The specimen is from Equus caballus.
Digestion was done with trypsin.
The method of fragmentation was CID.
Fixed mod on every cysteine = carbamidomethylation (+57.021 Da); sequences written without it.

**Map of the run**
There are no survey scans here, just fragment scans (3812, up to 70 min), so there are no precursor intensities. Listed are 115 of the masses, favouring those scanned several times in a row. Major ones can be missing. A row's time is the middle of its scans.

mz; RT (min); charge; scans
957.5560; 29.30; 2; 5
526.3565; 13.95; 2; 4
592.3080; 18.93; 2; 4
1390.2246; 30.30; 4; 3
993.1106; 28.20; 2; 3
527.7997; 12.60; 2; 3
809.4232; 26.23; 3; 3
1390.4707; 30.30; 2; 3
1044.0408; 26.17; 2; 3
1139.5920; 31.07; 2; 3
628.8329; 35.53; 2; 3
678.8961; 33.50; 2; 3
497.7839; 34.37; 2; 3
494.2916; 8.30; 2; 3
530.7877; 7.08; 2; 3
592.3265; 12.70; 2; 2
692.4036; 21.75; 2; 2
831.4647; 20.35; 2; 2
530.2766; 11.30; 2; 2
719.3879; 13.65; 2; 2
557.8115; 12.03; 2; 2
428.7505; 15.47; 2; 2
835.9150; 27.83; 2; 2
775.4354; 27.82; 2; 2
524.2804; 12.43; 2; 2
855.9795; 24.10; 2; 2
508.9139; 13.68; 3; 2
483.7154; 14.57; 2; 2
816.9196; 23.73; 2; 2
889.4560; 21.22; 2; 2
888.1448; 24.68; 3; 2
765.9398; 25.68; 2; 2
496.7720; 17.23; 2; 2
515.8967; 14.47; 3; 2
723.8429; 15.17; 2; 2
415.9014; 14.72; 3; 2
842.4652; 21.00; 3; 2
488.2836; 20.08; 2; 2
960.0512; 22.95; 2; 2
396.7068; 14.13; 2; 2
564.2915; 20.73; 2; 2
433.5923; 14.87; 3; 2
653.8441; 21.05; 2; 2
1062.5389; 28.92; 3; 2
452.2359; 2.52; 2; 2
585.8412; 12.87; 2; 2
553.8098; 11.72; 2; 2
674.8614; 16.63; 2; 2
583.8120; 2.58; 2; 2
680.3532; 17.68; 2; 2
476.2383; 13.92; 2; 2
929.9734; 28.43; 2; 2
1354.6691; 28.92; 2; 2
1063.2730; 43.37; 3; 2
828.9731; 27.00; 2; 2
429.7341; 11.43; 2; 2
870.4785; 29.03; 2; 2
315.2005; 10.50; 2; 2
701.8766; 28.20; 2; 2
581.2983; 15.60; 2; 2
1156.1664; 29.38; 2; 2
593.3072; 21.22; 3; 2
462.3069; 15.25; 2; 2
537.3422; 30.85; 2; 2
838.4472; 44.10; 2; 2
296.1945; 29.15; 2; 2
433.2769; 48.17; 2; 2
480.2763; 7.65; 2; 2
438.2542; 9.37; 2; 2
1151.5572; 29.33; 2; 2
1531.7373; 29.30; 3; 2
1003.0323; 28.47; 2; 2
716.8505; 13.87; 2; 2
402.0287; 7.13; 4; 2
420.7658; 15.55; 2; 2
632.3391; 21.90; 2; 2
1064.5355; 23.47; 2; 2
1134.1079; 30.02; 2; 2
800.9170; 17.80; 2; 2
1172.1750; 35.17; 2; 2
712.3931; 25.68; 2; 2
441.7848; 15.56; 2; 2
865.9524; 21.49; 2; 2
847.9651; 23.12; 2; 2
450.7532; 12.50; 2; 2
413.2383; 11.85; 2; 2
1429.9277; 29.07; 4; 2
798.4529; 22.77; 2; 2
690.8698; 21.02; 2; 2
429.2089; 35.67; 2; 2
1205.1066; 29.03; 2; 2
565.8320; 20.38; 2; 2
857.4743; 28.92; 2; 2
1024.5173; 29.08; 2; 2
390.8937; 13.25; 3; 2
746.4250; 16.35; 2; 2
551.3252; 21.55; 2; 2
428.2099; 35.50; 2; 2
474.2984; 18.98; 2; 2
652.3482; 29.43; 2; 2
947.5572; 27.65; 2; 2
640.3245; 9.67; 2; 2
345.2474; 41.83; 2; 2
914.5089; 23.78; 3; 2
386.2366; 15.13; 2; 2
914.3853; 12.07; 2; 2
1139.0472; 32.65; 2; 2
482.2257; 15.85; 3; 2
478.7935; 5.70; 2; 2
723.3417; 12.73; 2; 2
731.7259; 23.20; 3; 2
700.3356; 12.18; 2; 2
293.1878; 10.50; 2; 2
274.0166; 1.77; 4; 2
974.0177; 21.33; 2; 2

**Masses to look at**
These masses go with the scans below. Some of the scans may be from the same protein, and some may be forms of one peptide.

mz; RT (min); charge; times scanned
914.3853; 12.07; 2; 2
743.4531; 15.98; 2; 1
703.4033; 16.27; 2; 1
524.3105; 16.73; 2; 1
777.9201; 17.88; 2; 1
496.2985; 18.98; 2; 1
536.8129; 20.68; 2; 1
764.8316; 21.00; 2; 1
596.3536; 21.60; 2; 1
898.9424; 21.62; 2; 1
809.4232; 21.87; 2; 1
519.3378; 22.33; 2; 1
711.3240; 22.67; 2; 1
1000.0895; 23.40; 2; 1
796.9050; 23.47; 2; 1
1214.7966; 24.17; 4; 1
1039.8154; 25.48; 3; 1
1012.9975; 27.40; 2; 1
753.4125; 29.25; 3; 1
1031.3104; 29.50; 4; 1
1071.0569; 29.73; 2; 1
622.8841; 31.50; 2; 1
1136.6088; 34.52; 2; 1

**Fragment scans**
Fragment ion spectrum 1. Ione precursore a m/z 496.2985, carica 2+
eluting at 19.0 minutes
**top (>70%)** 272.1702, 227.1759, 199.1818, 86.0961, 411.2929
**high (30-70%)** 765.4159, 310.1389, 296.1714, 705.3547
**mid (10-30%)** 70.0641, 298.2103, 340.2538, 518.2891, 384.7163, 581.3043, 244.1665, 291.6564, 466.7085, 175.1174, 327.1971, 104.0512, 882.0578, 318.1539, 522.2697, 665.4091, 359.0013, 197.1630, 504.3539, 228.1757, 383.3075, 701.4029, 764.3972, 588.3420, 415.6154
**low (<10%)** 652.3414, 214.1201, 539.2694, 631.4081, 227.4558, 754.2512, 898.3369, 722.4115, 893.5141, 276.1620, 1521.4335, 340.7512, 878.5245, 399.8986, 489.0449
Ion assignments: y1+ +R 175.12, y2+ +P 272.17, y5+ +PPD 581.30, y6+ +A 652.34, y7+ +L 765.42, y8+ +I 878.52, b2+ +LI 227.18, b3+ +L 340.25, b4+ +A 411.29, y6-NH3++ 318.15, a2+ 199.18, ILA internal 298.21, PPD internal 310.14, immonium P 70.06, immonium L/I 86.10
Candidate: LILAPPDPR (99%)
From: Hormone-sensitive lipase (LIPE, A0A5F5PSX1)

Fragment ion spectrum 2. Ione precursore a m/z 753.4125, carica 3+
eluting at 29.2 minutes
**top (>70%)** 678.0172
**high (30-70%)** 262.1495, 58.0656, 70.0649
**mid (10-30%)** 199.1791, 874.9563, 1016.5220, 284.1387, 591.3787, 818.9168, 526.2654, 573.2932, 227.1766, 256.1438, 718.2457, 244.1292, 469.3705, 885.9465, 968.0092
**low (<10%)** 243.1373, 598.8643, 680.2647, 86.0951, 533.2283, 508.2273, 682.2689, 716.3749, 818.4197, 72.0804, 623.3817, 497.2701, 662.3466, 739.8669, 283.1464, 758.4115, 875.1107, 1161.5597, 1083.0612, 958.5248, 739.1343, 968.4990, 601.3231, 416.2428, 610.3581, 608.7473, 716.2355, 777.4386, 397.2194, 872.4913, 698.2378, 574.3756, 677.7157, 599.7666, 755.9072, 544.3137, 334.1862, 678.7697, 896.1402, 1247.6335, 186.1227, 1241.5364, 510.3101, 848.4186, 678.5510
Ion assignments: y2+ +SR 262.15, y5+ +PVD 573.29, y7+ +GK 758.41, y9+ +SL 958.52, y12++ +TAA 601.32, y16++ 818.42, y17++ +L 874.96, y18++ +W 968.01, y19++ +P 1016.52, y19+++ 678.02, b2+ +LL 227.18, b4+ +PW 510.31, b5+ +L 623.38, a2+ 199.18, TAA internal 244.13, LPW internal 397.22, PWLE internal 526.27, immonium P 70.06, immonium V 72.08, immonium L/I 86.10
Candidate: LLPWLEASFTAASLGKPVDSR (90%)
From: Mitochondria-eating protein (SPATA18, A0A3Q2GWW7)

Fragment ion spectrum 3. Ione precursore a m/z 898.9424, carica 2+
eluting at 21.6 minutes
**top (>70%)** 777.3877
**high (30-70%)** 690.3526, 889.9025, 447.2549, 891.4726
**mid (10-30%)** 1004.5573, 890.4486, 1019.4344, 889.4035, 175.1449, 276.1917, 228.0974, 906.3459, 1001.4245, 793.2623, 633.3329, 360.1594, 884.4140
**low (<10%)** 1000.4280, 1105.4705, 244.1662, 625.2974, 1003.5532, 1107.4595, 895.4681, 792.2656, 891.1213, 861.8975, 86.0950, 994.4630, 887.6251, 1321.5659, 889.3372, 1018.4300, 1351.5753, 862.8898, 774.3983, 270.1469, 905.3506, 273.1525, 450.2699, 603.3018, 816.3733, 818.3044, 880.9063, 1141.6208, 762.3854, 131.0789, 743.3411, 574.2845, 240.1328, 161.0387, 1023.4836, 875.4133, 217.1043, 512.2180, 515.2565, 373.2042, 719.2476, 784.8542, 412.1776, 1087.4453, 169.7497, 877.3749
Ion assignments: y2+ +PK 244.17, y8+ 1023.48, b3+ +MDL 360.16, b5+ +LT 574.28, b7+ +TV 774.40, y10-H2O++ 603.30, prec-NH3++ 890.45, immonium L/I 86.10
Candidate: MDLLTTVQSHYTYPK (90%)
From: Stabilizer of axonemal microtubules 1 (SAXO1, A0A5F5PLW0)

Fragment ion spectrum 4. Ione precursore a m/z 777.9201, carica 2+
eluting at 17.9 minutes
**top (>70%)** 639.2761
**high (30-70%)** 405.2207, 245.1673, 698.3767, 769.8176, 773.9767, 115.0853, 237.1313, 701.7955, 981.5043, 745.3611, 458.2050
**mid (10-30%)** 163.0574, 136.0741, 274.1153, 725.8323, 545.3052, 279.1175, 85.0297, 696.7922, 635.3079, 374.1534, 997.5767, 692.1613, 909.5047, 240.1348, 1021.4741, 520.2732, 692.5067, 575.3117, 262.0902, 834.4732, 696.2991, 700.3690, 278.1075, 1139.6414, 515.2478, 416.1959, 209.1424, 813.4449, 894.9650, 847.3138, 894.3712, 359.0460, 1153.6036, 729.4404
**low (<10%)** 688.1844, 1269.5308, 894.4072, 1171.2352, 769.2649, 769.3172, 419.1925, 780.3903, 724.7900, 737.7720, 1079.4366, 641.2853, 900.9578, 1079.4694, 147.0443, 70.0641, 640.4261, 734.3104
Ion assignments: y4+ 515.25, y6+ +GK 700.37, y7+ +L 813.44, y9+ +AI 997.58, y11+ +AA 1139.64, b2+ +LC 274.12, b4+ +AA 416.20, y8-NH3+ 909.50, immonium P 70.06
Candidate: LCAAAAAILGKPENR (90%)
From: D-dopachrome decarboxylase (DDT, A0A9L0T8N9)

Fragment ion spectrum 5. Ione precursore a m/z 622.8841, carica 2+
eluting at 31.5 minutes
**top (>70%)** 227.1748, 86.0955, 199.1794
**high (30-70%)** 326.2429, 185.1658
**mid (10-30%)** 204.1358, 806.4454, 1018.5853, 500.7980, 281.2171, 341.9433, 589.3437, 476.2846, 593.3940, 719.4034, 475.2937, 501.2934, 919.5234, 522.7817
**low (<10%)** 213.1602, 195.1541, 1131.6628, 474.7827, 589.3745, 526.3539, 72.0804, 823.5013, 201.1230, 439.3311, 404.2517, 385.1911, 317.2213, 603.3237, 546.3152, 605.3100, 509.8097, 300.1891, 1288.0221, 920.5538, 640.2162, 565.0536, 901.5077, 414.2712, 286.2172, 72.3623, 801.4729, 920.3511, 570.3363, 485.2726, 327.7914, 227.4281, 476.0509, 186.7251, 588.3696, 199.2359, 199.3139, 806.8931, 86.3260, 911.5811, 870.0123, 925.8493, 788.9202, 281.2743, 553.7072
Ion assignments: y2+ +GK 204.14, y3+ +L 317.22, y4+ +S 404.25, y5+ +A 475.29, y6+ +L 588.37, y7+ +M 719.40, y8+ +S 806.45, y9+ +I 919.52, y10+ +V 1018.59, y10++ 509.81, y11+ +L 1131.66, b2+ +LL 227.17, b3+ +V 326.24, b4+ +I 439.33, b5+ +S 526.35, y3-NH3+ 300.19, y9-H2O+ 901.51, y10-H2O++ 500.80, y10-NH3++ 501.29, b8-H2O+ 823.50, a2+ 199.18, LV-CO internal 185.17, IS internal 201.12, LV internal 213.16, immonium V 72.08, immonium L/I 86.10
Candidate: LLVISMLASLGK (99%)
From: Maestro heat like repeat family member 2B (MROH2B, F7AX38)

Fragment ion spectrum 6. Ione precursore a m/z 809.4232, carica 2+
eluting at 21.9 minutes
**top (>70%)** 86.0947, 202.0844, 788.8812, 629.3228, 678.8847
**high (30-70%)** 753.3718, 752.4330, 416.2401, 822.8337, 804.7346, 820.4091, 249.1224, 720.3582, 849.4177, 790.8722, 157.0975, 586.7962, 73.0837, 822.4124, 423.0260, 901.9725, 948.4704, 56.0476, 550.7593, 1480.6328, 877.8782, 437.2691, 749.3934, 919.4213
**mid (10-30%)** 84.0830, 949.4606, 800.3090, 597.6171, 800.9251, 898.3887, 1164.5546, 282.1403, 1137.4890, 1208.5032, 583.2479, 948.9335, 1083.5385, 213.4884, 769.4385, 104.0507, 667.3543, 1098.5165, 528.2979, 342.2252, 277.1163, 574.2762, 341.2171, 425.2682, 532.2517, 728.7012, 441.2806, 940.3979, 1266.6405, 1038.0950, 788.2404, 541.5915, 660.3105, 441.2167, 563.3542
Ion assignments: y6+ 720.36, y7+ +E 849.42, y8+ +V 948.47, y10+ +SE 1164.55, b3+ +QIV 341.22, b7+ 769.44, y10-NH3++ 574.28, b4-NH3+ 437.27, b7-NH3+ 752.43, prec-NH3++ 800.93, immonium L/I 86.09
Candidate: QIVLSEVEAQTLCK (90%)
From: Thioredoxin domain-containing protein 3 (NME8, F7A1E6)

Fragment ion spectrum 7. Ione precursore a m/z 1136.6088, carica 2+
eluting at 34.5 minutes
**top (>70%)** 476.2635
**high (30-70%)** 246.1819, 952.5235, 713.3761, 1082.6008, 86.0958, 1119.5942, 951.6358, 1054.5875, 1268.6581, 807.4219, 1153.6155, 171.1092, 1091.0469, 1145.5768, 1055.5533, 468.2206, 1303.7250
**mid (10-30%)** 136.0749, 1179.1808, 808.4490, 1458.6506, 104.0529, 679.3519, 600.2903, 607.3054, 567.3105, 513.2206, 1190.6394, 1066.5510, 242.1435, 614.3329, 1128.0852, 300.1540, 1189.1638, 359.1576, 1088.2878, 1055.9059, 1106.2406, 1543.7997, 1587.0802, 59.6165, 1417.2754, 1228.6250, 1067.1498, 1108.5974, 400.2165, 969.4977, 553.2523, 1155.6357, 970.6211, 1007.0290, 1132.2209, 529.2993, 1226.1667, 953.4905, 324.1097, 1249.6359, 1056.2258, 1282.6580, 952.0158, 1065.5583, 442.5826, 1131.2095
Ion assignments: y2+ +VK 246.18, y4+ +ET 476.26, y5+ +M 607.31, y7+ +SL 807.42, y10+ +QAL 1119.59, y11+ +A 1190.64, y12+ +L 1303.73, y17++ 952.02, b6+ 600.29, b7+ +L 713.38, b9+ +QQ 969.50, b10+ +L 1082.60, b11+ +A 1153.62, y18-H2O++ 1007.03, b10-NH3+ 1065.56, a10+ 1054.59, prec-NH3++ 1128.09, QALS internal 400.22, immonium L/I 86.10, immonium M 104.05
Candidate: LGAQETLQQLAQALSLMETVK (99%)
From: Perilipin 3 (PLIN3, A0A9L0SRM1)

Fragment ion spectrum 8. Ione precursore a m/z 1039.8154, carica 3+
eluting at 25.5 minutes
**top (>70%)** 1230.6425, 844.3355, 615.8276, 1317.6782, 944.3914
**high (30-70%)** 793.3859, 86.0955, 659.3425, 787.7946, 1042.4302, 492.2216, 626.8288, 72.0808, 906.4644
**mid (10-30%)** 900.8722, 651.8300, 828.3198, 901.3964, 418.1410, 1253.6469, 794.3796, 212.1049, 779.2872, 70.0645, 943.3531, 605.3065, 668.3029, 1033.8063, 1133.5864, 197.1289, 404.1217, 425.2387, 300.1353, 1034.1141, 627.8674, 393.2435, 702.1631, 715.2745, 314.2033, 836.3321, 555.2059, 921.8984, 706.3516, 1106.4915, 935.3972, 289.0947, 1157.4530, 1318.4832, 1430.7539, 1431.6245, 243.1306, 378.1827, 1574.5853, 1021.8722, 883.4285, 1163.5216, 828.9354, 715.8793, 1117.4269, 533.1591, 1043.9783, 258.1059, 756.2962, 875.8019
Ion assignments: y3+ +CAK 378.18, y4+ +N 492.22, y5+ +I 605.31, y6+ +T 706.35, y7+ +S 793.39, y8+ +L 906.46, y10+ +NL 1133.59, y11+ +P 1230.64, y11++ 615.83, y12+ +S 1317.68, y12++ 659.34, y13+ +L 1430.75, y13++ 715.88, b5+ 555.21, b6+ +L 668.30, b7+ +C 828.32, b8+ +D 943.35, b9+ +V 1042.43, b10+ +D 1157.45, b13+ +CQE 1574.59, b13++ 787.79, b14++ +L 844.34, b15++ +L 900.87, b16++ +S 944.39, b19++ +PNL 1106.49, b13-NH3++ 779.29, b16-H2O++ 935.40, prec-H2O+++ 1033.81, EL internal 243.13, QE internal 258.11, CQ internal 289.09, DCQ internal 404.12, CQE internal 418.14, immonium P 70.06, immonium V 72.08, immonium L/I 86.10
Candidate: SHSENLCDVDCQELLSPNLLSTINCAK (99%)
From: Lysozyme B (LYZB, A0A077SA08)

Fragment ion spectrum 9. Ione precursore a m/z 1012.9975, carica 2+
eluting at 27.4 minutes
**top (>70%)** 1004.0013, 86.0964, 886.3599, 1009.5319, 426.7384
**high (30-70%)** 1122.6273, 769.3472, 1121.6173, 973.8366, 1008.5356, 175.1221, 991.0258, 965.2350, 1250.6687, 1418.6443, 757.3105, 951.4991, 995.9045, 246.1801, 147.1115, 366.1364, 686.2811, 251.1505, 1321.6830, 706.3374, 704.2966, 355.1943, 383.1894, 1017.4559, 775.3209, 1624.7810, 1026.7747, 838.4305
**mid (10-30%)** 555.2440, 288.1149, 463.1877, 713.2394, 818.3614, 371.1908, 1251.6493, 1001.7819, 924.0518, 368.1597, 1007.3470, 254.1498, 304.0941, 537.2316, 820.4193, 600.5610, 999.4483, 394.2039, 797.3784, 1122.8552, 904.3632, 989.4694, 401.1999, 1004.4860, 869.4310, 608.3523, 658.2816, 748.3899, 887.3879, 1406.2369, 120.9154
Ion assignments: y1+ +K 147.11, y2+ +V 246.18, y5+ +SFQ 608.35, y7+ +TE 838.43, y8+ +I 951.50, y9+ +G 1008.54, y10+ +L 1121.62, y11+ +E 1250.67, y12+ +A 1321.68, y15+ +GDM 1624.78, y16++ +I 869.43, b3+ +EGT 288.11, b4+ +I 401.20, b7+ +GDM 704.30, b8+ +A 775.32, b9+ +E 904.36, b10+ +L 1017.46, y7-H2O+ 820.42, b4-H2O+ 383.19, b6-H2O+ 555.24, b7-H2O+ 686.28, b8-H2O+ 757.31, b9-H2O+ 886.36, b10-H2O+ 999.45, prec-H2O++ 1004.00, prec-NH3++ 1004.49, GDM internal 304.09, AELG internal 371.19, immonium L/I 86.10, y10+ isotope 1122.63
Candidate: EGTIGDMAELGITESFQVK (99%)
From: T-complex protein 1 subunit beta (CCT2, A0A3Q2GXR2)

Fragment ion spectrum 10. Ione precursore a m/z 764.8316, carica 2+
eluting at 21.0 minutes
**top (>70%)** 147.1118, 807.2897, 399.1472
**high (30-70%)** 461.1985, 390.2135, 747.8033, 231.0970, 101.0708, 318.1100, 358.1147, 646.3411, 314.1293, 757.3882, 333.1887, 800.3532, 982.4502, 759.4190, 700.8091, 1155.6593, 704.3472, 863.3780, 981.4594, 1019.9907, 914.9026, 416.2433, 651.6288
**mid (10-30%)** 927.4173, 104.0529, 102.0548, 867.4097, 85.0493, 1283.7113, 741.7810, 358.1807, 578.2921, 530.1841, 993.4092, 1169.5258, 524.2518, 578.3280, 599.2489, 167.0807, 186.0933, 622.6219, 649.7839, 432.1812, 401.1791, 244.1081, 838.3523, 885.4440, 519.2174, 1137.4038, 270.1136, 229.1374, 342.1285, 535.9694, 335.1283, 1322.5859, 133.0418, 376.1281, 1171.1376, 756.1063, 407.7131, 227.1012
Ion assignments: y1+ +K 147.11, y2+ +W 333.19, y3+ +G 390.21, y5+ +WQ 704.35, y6+ +Y 867.41, y7+ +N 981.46, y9+ +GM 1169.53, y10++ +E 649.78, b2+ +ET 231.10, b3-H2O+ 342.13, b4-H2O+ 399.15, b5-H2O+ 530.18, b7-H2O+ 807.29, a1+ 102.05, EGM internal 318.11, immonium Q 101.07, immonium M 104.05
Candidate: ETEGMNYWQGWK (99%)
From: Lysozyme D1 (LOC100055156, F7DXW1)

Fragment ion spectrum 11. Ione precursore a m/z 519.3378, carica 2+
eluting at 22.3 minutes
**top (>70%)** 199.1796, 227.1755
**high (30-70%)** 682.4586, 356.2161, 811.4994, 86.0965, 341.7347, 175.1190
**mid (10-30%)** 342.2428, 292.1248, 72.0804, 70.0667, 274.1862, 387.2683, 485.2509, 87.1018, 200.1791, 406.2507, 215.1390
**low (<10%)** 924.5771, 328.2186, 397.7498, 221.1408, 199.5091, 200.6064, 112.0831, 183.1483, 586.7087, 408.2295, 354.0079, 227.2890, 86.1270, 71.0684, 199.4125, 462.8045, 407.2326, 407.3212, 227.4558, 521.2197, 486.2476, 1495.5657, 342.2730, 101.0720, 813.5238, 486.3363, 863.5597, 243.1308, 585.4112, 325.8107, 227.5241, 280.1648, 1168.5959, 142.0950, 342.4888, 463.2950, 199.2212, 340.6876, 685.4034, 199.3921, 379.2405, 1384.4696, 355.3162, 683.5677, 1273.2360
Ion assignments: y1+ +R 175.12, y2+ +V 274.19, y3+ +I 387.27, y4+ +V 486.34, y5+ +V 585.41, y6+ +P 682.46, y6++ 341.73, y7+ +E 811.50, y7++ 406.25, y8+ +L 924.58, y8++ 462.80, b2+ +LL 227.18, b3+ +E 356.22, b8+ 863.56, y7-NH3++ 397.75, a2+ 199.18, a3+ 328.22, LE-CO internal 215.14, LE internal 243.13, immonium P 70.07, immonium V 72.08, immonium L/I 86.10
Candidate: LLEPVVIVR (99%)
From: ATPase H+ transporting V1 subunit E2 (ATP6V1E2, F6ZMJ5)

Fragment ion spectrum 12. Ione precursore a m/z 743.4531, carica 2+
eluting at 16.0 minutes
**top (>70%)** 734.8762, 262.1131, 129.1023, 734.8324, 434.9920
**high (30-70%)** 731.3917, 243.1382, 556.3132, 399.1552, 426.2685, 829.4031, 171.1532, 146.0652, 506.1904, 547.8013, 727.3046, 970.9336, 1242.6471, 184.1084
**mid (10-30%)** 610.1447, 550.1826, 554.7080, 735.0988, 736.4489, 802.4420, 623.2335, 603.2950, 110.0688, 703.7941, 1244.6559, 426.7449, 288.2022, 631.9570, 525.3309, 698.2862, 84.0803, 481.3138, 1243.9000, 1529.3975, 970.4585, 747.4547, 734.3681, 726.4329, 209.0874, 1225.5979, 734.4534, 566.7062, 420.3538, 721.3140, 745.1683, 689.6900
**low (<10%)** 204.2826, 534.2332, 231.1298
Ion assignments: no assignments
Candidate: no confident match

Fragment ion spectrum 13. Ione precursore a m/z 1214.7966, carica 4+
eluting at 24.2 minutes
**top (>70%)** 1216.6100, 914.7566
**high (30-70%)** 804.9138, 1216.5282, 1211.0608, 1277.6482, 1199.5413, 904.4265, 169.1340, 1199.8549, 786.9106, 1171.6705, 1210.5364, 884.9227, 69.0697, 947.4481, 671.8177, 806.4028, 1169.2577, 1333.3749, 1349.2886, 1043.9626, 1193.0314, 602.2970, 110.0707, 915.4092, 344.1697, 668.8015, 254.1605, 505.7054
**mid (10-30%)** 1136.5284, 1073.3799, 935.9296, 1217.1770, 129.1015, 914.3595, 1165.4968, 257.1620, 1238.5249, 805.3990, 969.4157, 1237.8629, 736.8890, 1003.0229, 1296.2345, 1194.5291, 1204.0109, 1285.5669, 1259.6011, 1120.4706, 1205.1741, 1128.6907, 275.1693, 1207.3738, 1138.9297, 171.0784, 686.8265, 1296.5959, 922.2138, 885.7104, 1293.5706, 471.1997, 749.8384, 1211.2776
Ion assignments: y2+ +QK 275.17, y9+ 1199.54, y10++ +H 668.80, y21++ 1293.57, y29+++ 1199.85, b2+ +RP 254.16, b10+ 1259.60, b13++ +VLH 804.91, b14++ +C 884.92, b19++ 1193.03, b33+++ 1349.29, y2-H2O+ 257.16, prec-NH3++++ 1210.54, immonium H 110.07
Candidate: RPPNCDIYKDVLHCTNTWNPVCATDDITYHN[+0.9840]ICTFCQQK (25%); or RPPNCDIYKDVLHCTNTWNPVCATDDITYHNICTFCQ[+0.9840]QK (20%); or none of these (55%)
From: Kazal-like domain-containing protein (LOC106781590, A0A3Q2I1A3), if the peptide is right

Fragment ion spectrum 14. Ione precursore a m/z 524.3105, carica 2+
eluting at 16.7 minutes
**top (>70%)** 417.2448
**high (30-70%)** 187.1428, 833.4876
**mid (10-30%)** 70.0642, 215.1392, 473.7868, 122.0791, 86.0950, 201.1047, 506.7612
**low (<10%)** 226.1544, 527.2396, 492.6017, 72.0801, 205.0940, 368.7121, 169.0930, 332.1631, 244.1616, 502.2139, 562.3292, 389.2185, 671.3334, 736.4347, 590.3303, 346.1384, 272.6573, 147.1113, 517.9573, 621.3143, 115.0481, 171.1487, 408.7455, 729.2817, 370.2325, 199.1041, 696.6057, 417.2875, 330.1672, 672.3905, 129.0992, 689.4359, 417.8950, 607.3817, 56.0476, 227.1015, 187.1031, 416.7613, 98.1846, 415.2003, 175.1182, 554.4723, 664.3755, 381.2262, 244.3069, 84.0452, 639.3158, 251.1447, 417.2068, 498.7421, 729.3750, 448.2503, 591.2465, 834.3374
Ion assignments: y1+ +K 147.11, y2+ +P 244.16, y3+ +H 381.23, y5+ +II 607.38, y6+ +E 736.43, y6++ 368.71, y7+ +P 833.49, y7++ 417.24, y8++ +L 473.79, b2+ +TL 215.14, y2-H2O+ 226.15, a2+ 187.14, PE internal 227.10, PEIIH internal 590.33, immonium P 70.06, immonium E-H2O 84.05, immonium L/I 86.10
Candidate: TLPEIIHPK (99%)
From: Maestro heat like repeat family member 2B (MROH2B, F7AX38)

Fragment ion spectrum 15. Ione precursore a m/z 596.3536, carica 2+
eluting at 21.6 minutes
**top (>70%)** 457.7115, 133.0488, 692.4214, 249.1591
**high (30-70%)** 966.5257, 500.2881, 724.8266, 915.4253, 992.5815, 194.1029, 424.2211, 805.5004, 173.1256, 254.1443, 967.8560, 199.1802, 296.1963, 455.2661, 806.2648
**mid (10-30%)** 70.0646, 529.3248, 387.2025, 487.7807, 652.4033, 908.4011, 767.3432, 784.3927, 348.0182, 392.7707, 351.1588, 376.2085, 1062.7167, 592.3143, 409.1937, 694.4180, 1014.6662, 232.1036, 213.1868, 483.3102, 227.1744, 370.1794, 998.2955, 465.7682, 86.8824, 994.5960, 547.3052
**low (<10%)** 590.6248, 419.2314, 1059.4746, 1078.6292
Ion assignments: y6+ 692.42, y7+ +I 805.50, y9+ +LC 1078.63, b2+ +LL 227.17, b3+ +C 387.20, b4+ +I 500.29, a2+ 199.18, immonium P 70.06
Candidate: LLCIPIHGIR (90%)
From: Inositol-1-monophosphatase (IMPA1, F6T4X6)

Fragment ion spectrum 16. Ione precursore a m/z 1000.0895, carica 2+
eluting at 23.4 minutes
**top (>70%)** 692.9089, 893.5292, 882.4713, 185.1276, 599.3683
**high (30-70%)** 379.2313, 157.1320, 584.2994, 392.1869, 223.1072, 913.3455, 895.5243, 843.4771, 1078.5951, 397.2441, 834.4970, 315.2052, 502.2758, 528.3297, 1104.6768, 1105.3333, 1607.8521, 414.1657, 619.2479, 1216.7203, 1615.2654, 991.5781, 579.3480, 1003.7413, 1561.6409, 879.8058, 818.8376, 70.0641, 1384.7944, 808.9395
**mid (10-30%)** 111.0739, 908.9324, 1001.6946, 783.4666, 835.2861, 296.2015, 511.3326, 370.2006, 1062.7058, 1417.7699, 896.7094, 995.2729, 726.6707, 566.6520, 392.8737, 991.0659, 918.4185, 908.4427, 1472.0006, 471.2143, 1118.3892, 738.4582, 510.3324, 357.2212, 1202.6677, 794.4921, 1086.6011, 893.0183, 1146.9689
Ion assignments: y8+ 794.49, y9+ +T 895.52, y12+ +LAH 1216.72, y14+ +PA 1384.79, y14++ 692.91, y17++ +TIS 843.48, y18++ +V 893.02, b5+ 528.33, b8+ +SPA 783.47, y11-NH3+ 1086.60, y17-H2O++ 834.50, b3-H2O+ 296.20, b4-H2O+ 397.24, b5-H2O+ 510.33, prec-H2O++ 991.07, prec-NH3++ 991.58, immonium P 70.06
Candidate: LTVTISPALAHTGPGPVLVR (90%)
From: Hormone-sensitive lipase (LIPE, A0A5F5PSX1)

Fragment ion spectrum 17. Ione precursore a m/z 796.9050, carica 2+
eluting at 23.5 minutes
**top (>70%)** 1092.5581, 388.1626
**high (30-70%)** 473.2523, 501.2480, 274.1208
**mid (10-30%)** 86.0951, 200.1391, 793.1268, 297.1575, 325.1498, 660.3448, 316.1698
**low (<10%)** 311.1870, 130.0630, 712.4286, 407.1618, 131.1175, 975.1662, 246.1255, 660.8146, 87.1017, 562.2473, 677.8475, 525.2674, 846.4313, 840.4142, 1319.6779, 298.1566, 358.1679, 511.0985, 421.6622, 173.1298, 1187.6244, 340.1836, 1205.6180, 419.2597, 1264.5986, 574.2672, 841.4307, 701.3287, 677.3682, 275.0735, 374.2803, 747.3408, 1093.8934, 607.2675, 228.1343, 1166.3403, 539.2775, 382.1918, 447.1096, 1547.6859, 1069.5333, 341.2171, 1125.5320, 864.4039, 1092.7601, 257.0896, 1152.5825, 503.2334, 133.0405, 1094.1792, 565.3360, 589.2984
Ion assignments: y4+ 525.27, y9+ 1092.56, y10+ +I 1205.62, y11+ +N 1319.68, y11++ 660.34, b2+ +LC 274.12, b3+ +N 388.16, b4+ +I 501.25, b7+ +PLE 840.41, y7-H2O+ 864.40, y10-H2O+ 1187.62, a2+ 246.13, a4+ 473.25, NI-CO internal 200.14, NI internal 228.13, PLE internal 340.18, immonium L/I 86.10
Candidate: LCNIPLEDLTNYK (90%)
From: Stabilizer of axonemal microtubules 1 (SAXO1, A0A5F5PLW0)

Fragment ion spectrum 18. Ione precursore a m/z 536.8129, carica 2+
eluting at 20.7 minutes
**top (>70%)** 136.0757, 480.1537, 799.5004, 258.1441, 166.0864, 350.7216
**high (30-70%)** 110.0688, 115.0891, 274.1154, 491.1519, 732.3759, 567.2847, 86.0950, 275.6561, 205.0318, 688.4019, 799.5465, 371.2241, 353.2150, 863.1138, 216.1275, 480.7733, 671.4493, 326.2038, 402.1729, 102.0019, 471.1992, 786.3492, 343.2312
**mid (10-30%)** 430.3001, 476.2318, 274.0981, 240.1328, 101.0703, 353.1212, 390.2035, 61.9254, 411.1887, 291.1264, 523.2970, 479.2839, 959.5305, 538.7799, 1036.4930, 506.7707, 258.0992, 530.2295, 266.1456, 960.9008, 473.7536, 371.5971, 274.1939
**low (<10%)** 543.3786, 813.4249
Ion assignments: y4+ 430.30, y5+ +I 543.38, y7+ +GA 671.45, y9+ +GA 799.50, y10+ +C 959.53, b4+ 402.17, b6+ +GA 530.23, b9+ +IGL 813.42, immonium L/I 86.10
Candidate: LCGAGAIGLLK (90%)
From: Maestro heat like repeat family member 2B (MROH2B, F7AX38)

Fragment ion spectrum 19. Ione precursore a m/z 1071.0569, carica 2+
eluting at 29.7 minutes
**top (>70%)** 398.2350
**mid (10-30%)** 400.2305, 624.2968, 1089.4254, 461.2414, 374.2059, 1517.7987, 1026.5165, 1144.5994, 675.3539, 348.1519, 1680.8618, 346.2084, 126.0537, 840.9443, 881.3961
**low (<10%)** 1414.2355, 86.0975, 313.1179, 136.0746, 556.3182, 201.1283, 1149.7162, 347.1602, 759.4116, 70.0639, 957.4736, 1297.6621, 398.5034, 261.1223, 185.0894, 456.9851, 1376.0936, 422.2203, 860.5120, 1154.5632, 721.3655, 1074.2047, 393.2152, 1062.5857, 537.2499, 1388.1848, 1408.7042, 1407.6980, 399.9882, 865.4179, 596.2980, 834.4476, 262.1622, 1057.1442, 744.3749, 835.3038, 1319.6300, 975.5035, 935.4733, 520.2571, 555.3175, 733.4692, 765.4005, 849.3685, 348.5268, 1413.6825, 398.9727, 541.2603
Ion assignments: y3+ +FAR 393.22, y6+ +PQG 675.35, y11+ 1144.60, y14+ +PLY 1517.80, y14++ 759.41, y15+ +Y 1680.86, y15++ 840.94, b2+ +SP 185.09, b3+ +Y 348.15, b4+ +L 461.24, b5+ +Y 624.30, b6+ +P 721.37, b7+ +L 834.45, y9-NH3+ 957.47, PYL internal 374.21, immonium P 70.06, immonium L/I 86.10, immonium Y 136.07
Candidate: SPYLYPLYGLGELPQGFAR (90%)
From: Rab GDP dissociation inhibitor (GDI1, A0A3Q2HND7)

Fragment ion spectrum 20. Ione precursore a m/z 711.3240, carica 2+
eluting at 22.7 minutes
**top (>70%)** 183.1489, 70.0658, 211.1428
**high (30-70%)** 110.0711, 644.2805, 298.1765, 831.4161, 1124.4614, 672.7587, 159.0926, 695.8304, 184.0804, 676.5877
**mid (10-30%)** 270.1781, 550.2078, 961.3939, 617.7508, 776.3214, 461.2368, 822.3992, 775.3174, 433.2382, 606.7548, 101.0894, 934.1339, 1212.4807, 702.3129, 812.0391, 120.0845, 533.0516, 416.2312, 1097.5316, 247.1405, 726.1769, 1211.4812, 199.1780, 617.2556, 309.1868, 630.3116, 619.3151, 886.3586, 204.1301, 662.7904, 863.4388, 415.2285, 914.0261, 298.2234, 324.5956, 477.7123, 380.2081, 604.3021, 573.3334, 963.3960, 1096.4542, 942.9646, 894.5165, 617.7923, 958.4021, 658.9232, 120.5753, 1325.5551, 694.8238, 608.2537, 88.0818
Ion assignments: y6+ 644.28, y7+ +M 775.32, y8+ +W 961.39, y9+ +Y 1124.46, y10+ +S 1211.48, y11++ +L 662.79, b2+ +PL 211.14, b3+ +S 298.18, b4+ +Y 461.24, b9+ 1096.45, b10++ +H 617.26, b10-H2O++ 608.25, a2+ 183.15, a3+ 270.18, prec-H2O++ 702.31, immonium P 70.07, immonium H 110.07, immonium W 159.09, y10+ isotope 1212.48
Candidate: PLSYWMTGCHLG (99%)
From: Lysozyme B (LYZB, A0A077SA08)

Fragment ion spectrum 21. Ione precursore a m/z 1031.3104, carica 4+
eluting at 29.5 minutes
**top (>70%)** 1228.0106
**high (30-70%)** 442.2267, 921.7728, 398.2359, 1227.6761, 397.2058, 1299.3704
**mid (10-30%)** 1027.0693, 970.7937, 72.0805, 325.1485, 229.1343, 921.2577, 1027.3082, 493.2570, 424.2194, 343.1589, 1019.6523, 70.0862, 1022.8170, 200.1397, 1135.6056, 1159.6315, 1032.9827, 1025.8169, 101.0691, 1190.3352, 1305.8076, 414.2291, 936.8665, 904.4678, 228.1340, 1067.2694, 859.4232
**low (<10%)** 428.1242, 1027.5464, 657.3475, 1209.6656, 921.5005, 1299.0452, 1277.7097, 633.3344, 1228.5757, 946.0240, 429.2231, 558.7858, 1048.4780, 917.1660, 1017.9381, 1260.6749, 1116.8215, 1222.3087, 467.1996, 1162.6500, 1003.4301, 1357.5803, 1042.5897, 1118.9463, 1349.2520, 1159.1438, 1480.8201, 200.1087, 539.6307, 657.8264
Ion assignments: y5+ 493.26, y22++ 1159.14, y27+++ 936.87, y30+++ +FGI 1042.59, y33+++ +TGA 1118.95, y36+++ +PTQ 1227.68, y37+++ +V 1260.67, y38+++ +D 1299.05, b2+ +QV 228.13, b3+ +D 343.16, b4+ +V 442.23, y29-H2O++ 1480.82, b3-H2O+ 325.15, b4-H2O+ 424.22, a1+ 101.07, a2+ 200.14, prec-NH3++++ 1027.07, immonium V 72.08, y36+++ isotope 1228.01, y38+++ isotope 1299.37
Candidate: QVDVPTQTGAFGILAAHVPTLQVLRPGLVVVHAEDGTTSK (60%); or none of these (40%)
From: ATP synthase F(1) complex subunit delta, mitochondrial (ATP5F1D, H9GZX2), if the peptide is right

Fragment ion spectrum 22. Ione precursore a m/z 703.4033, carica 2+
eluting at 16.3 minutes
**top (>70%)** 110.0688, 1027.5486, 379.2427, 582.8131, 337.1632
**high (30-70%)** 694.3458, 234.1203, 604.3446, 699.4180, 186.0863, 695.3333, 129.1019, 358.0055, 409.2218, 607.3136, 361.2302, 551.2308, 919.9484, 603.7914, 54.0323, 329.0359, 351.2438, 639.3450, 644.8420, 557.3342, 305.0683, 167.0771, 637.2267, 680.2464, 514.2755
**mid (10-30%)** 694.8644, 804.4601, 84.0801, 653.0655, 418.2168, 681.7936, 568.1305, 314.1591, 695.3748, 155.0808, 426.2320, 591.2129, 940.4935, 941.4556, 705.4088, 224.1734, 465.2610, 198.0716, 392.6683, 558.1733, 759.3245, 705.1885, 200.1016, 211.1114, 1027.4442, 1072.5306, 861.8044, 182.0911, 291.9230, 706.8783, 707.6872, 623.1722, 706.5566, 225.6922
Ion assignments: y3+ +GWR 418.22, y9+ 1027.55, y9++ 514.28, y10++ +H 582.81, y11++ +I 639.35, b3+ +KIH 379.24, b5+ +PQ 604.34, b6+ +T 705.41, b7+ +V 804.46, b2-H2O+ 224.17, b3-H2O+ 361.23, a3+ 351.24, PQTV internal 426.23, immonium K-NH3 84.08, immonium H 110.07
Candidate: KIHPQTVIAGWR (99%)
From: T-complex protein 1 subunit beta (CCT2, A0A3Q2GXR2)

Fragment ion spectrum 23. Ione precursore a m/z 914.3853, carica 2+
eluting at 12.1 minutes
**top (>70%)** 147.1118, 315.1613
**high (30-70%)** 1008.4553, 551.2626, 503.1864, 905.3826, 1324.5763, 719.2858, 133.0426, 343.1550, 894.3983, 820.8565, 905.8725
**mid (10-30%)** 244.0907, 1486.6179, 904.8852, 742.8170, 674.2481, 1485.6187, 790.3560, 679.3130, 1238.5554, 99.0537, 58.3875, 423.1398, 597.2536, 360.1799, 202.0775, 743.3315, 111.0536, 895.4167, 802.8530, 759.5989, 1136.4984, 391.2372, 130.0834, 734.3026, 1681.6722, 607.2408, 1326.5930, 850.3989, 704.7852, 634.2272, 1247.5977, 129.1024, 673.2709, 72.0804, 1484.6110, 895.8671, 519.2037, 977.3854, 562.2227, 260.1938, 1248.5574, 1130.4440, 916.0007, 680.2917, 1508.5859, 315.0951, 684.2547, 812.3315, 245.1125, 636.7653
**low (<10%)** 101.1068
Ion assignments: y1+ +K 147.11, y2+ +L 260.19, y3+ +M 391.24, y4+ +C 551.26, y5+ +Q 679.31, y7+ +SQ 894.40, y8+ +N 1008.46, y9+ +Q 1136.50, y11+ +ST 1324.58, y12+ +C 1484.61, y12++ 742.82, y14++ +GV 820.86, b3+ +GEG 244.09, b4+ +V 343.16, b5+ +C 503.19, y1-H2O+ 129.10, y1-NH3+ 130.08, y6-NH3+ 790.36, y12-NH3++ 734.30, y14-NH3++ 812.33, b7-H2O+ 673.27, b11-H2O+ 1130.44, a4+ 315.16, prec-H2O++ 904.89, prec-NH3++ 905.38, immonium V 72.08, immonium K 101.11, immonium C(cam) 133.04, y12+ isotope 1485.62, y12+ 2nd isotope 1486.62
Candidate: GEGVCSTQNSQQCMLK via the M+1 peak (90%)
From: Acrosomal vesicle protein 1 (ACRV1, A0A3Q2I040)

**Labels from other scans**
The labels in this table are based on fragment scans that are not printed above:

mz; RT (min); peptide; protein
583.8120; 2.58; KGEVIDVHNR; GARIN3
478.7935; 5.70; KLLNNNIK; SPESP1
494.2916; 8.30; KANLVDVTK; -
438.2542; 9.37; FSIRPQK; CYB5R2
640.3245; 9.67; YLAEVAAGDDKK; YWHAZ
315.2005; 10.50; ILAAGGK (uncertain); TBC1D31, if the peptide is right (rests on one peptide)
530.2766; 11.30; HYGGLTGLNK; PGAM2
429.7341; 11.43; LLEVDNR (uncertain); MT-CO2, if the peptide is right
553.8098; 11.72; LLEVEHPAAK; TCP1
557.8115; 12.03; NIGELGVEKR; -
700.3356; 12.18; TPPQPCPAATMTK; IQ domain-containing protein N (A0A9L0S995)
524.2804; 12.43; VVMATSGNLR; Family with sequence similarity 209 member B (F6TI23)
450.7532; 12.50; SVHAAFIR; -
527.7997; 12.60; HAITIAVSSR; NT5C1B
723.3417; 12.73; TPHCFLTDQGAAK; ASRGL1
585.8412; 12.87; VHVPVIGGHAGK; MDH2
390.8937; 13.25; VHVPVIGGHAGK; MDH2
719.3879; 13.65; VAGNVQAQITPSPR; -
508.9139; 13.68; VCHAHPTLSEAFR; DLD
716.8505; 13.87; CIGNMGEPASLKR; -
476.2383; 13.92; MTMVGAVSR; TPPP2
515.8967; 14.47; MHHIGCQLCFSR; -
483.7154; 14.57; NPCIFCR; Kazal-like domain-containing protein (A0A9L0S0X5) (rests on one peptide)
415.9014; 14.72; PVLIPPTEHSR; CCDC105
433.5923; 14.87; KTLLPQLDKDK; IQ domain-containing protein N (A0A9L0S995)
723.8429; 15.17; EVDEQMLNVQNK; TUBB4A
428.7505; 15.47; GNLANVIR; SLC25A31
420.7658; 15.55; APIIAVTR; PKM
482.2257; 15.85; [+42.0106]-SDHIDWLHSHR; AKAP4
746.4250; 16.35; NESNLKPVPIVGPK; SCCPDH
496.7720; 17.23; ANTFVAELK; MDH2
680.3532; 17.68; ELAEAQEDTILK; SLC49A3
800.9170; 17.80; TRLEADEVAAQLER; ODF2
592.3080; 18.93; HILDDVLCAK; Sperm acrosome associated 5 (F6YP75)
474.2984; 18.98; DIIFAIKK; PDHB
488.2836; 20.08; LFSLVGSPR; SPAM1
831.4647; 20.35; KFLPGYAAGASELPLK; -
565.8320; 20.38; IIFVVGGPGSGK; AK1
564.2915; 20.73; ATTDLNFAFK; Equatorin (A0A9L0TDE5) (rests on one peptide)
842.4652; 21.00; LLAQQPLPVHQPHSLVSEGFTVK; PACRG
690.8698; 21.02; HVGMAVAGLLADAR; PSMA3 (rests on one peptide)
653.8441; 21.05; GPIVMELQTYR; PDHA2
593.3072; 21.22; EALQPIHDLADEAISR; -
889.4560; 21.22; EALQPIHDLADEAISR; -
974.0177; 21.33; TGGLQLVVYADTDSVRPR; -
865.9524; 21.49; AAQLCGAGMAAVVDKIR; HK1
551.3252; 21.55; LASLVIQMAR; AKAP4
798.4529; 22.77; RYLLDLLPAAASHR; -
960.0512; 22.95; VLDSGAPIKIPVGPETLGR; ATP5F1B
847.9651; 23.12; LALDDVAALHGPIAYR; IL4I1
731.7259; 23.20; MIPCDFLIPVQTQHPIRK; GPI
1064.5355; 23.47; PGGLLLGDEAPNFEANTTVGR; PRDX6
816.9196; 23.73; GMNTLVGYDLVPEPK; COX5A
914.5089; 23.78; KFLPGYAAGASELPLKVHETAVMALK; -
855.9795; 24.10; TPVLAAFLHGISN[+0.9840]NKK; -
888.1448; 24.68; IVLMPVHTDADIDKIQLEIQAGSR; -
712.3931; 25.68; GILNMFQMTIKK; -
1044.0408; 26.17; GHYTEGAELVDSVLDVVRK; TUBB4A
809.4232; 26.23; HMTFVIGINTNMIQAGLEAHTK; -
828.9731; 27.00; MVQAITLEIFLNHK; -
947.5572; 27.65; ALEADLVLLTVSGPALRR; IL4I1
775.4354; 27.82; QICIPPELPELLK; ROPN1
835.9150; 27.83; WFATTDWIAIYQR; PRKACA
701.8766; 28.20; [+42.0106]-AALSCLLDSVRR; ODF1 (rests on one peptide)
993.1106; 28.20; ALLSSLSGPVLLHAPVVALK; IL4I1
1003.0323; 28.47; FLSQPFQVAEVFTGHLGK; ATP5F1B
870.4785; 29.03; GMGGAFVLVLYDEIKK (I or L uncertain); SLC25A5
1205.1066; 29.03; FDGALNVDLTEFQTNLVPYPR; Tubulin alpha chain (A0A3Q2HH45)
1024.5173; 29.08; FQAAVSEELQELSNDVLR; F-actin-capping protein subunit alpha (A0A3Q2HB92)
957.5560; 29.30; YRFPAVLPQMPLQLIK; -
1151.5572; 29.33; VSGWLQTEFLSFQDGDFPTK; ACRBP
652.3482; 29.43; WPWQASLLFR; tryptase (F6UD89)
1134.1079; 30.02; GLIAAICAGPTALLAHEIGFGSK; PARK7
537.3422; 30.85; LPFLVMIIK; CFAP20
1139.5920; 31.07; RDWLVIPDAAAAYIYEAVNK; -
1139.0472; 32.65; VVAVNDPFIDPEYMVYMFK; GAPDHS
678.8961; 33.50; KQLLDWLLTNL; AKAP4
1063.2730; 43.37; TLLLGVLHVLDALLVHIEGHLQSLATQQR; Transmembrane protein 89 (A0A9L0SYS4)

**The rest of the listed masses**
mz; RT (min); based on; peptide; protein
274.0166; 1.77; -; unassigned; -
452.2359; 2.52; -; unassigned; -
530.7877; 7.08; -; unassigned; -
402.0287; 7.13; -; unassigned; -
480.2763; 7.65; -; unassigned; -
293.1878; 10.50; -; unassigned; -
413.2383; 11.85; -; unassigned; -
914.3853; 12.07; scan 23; GEGVCSTQNSQQCMLK via the M+1 peak; ACRV1
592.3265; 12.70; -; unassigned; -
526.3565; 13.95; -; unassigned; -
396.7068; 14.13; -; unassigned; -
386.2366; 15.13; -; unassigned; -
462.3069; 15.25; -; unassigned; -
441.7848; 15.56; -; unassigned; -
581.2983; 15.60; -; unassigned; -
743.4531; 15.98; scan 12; unassigned; -
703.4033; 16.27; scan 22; KIHPQTVIAGWR; CCT2
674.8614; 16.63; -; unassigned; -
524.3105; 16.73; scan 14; TLPEIIHPK; MROH2B
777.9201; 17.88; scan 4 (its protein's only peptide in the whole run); LCAAAAAILGKPENR; DDT (rests on one peptide)
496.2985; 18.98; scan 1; LILAPPDPR; LIPE
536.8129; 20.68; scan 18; LCGAGAIGLLK; MROH2B
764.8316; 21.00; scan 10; ETEGMNYWQGWK; Lysozyme D1 (F7DXW1)
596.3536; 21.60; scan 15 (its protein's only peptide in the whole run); LLCIPIHGIR; IMPA1 (rests on one peptide)
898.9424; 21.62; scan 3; MDLLTTVQSHYTYPK; SAXO1
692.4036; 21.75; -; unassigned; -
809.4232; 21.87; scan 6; QIVLSEVEAQTLCK; NME8
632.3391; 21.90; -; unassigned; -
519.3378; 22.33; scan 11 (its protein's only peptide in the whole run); LLEPVVIVR; ATP6V1E2 (rests on one peptide)
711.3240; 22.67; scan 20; PLSYWMTGCHLG; LYZB
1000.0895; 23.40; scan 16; LTVTISPALAHTGPGPVLVR; LIPE
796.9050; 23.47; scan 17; LCNIPLEDLTNYK; SAXO1
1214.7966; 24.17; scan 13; RPPNCDIYKDVLHCTNTWNPVCATDDITYHN[+0.9840]ICTFCQQK (only a guess); Kazal-like domain-containing protein (A0A3Q2I1A3), if the peptide is right
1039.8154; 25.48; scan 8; SHSENLCDVDCQELLSPNLLSTINCAK; LYZB
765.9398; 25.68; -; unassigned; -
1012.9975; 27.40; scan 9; EGTIGDMAELGITESFQVK; CCT2
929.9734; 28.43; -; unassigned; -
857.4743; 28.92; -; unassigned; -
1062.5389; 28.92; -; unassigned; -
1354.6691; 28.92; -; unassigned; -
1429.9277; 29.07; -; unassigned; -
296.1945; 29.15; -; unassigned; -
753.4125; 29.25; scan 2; LLPWLEASFTAASLGKPVDSR; SPATA18
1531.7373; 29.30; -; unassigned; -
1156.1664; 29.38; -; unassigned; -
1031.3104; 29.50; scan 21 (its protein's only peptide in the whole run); QVDVPTQTGAFGILAAHVPTLQVLRPGLVVVHAEDGTTSK (uncertain); ATP5F1D, if the peptide is right (rests on one peptide)
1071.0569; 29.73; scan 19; SPYLYPLYGLGELPQGFAR; GDI1
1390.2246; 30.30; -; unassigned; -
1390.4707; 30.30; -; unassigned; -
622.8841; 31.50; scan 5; LLVISMLASLGK; MROH2B
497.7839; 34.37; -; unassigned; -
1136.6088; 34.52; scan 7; LGAQETLQQLAQALSLMETVK; PLIN3
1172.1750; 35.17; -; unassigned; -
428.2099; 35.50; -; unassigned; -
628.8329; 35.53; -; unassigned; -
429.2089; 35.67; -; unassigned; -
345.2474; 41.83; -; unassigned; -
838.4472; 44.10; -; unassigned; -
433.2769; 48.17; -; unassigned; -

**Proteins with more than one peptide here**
- Scans 1 and 16: 2 peptides of Hormone-sensitive lipase (LIPE, A0A5F5PSX1). These scans cover residues 604-623 and 1067-1075 of its 1081 residues.
- Scans 3 and 17: 2 peptides of Stabilizer of axonemal microtubules 1 (SAXO1, A0A5F5PLW0). These scans cover residues 199-211 and 304-318 of its 477 residues.
- Scans 5, 14 and 18: 3 peptides of Maestro heat like repeat family member 2B (MROH2B, F7AX38). These scans cover residues 509-540 of its 1582 residues.
- Scans 8 and 20: 2 peptides of Lysozyme B (LYZB, A0A077SA08). These scans cover residues 88-114 and 137-148 of its 148 residues.
- Scans 9 and 22: 2 peptides of T-complex protein 1 subunit beta (CCT2, A0A3Q2GXR2). These scans cover residues 120-131 and 482-500 of its 538 residues.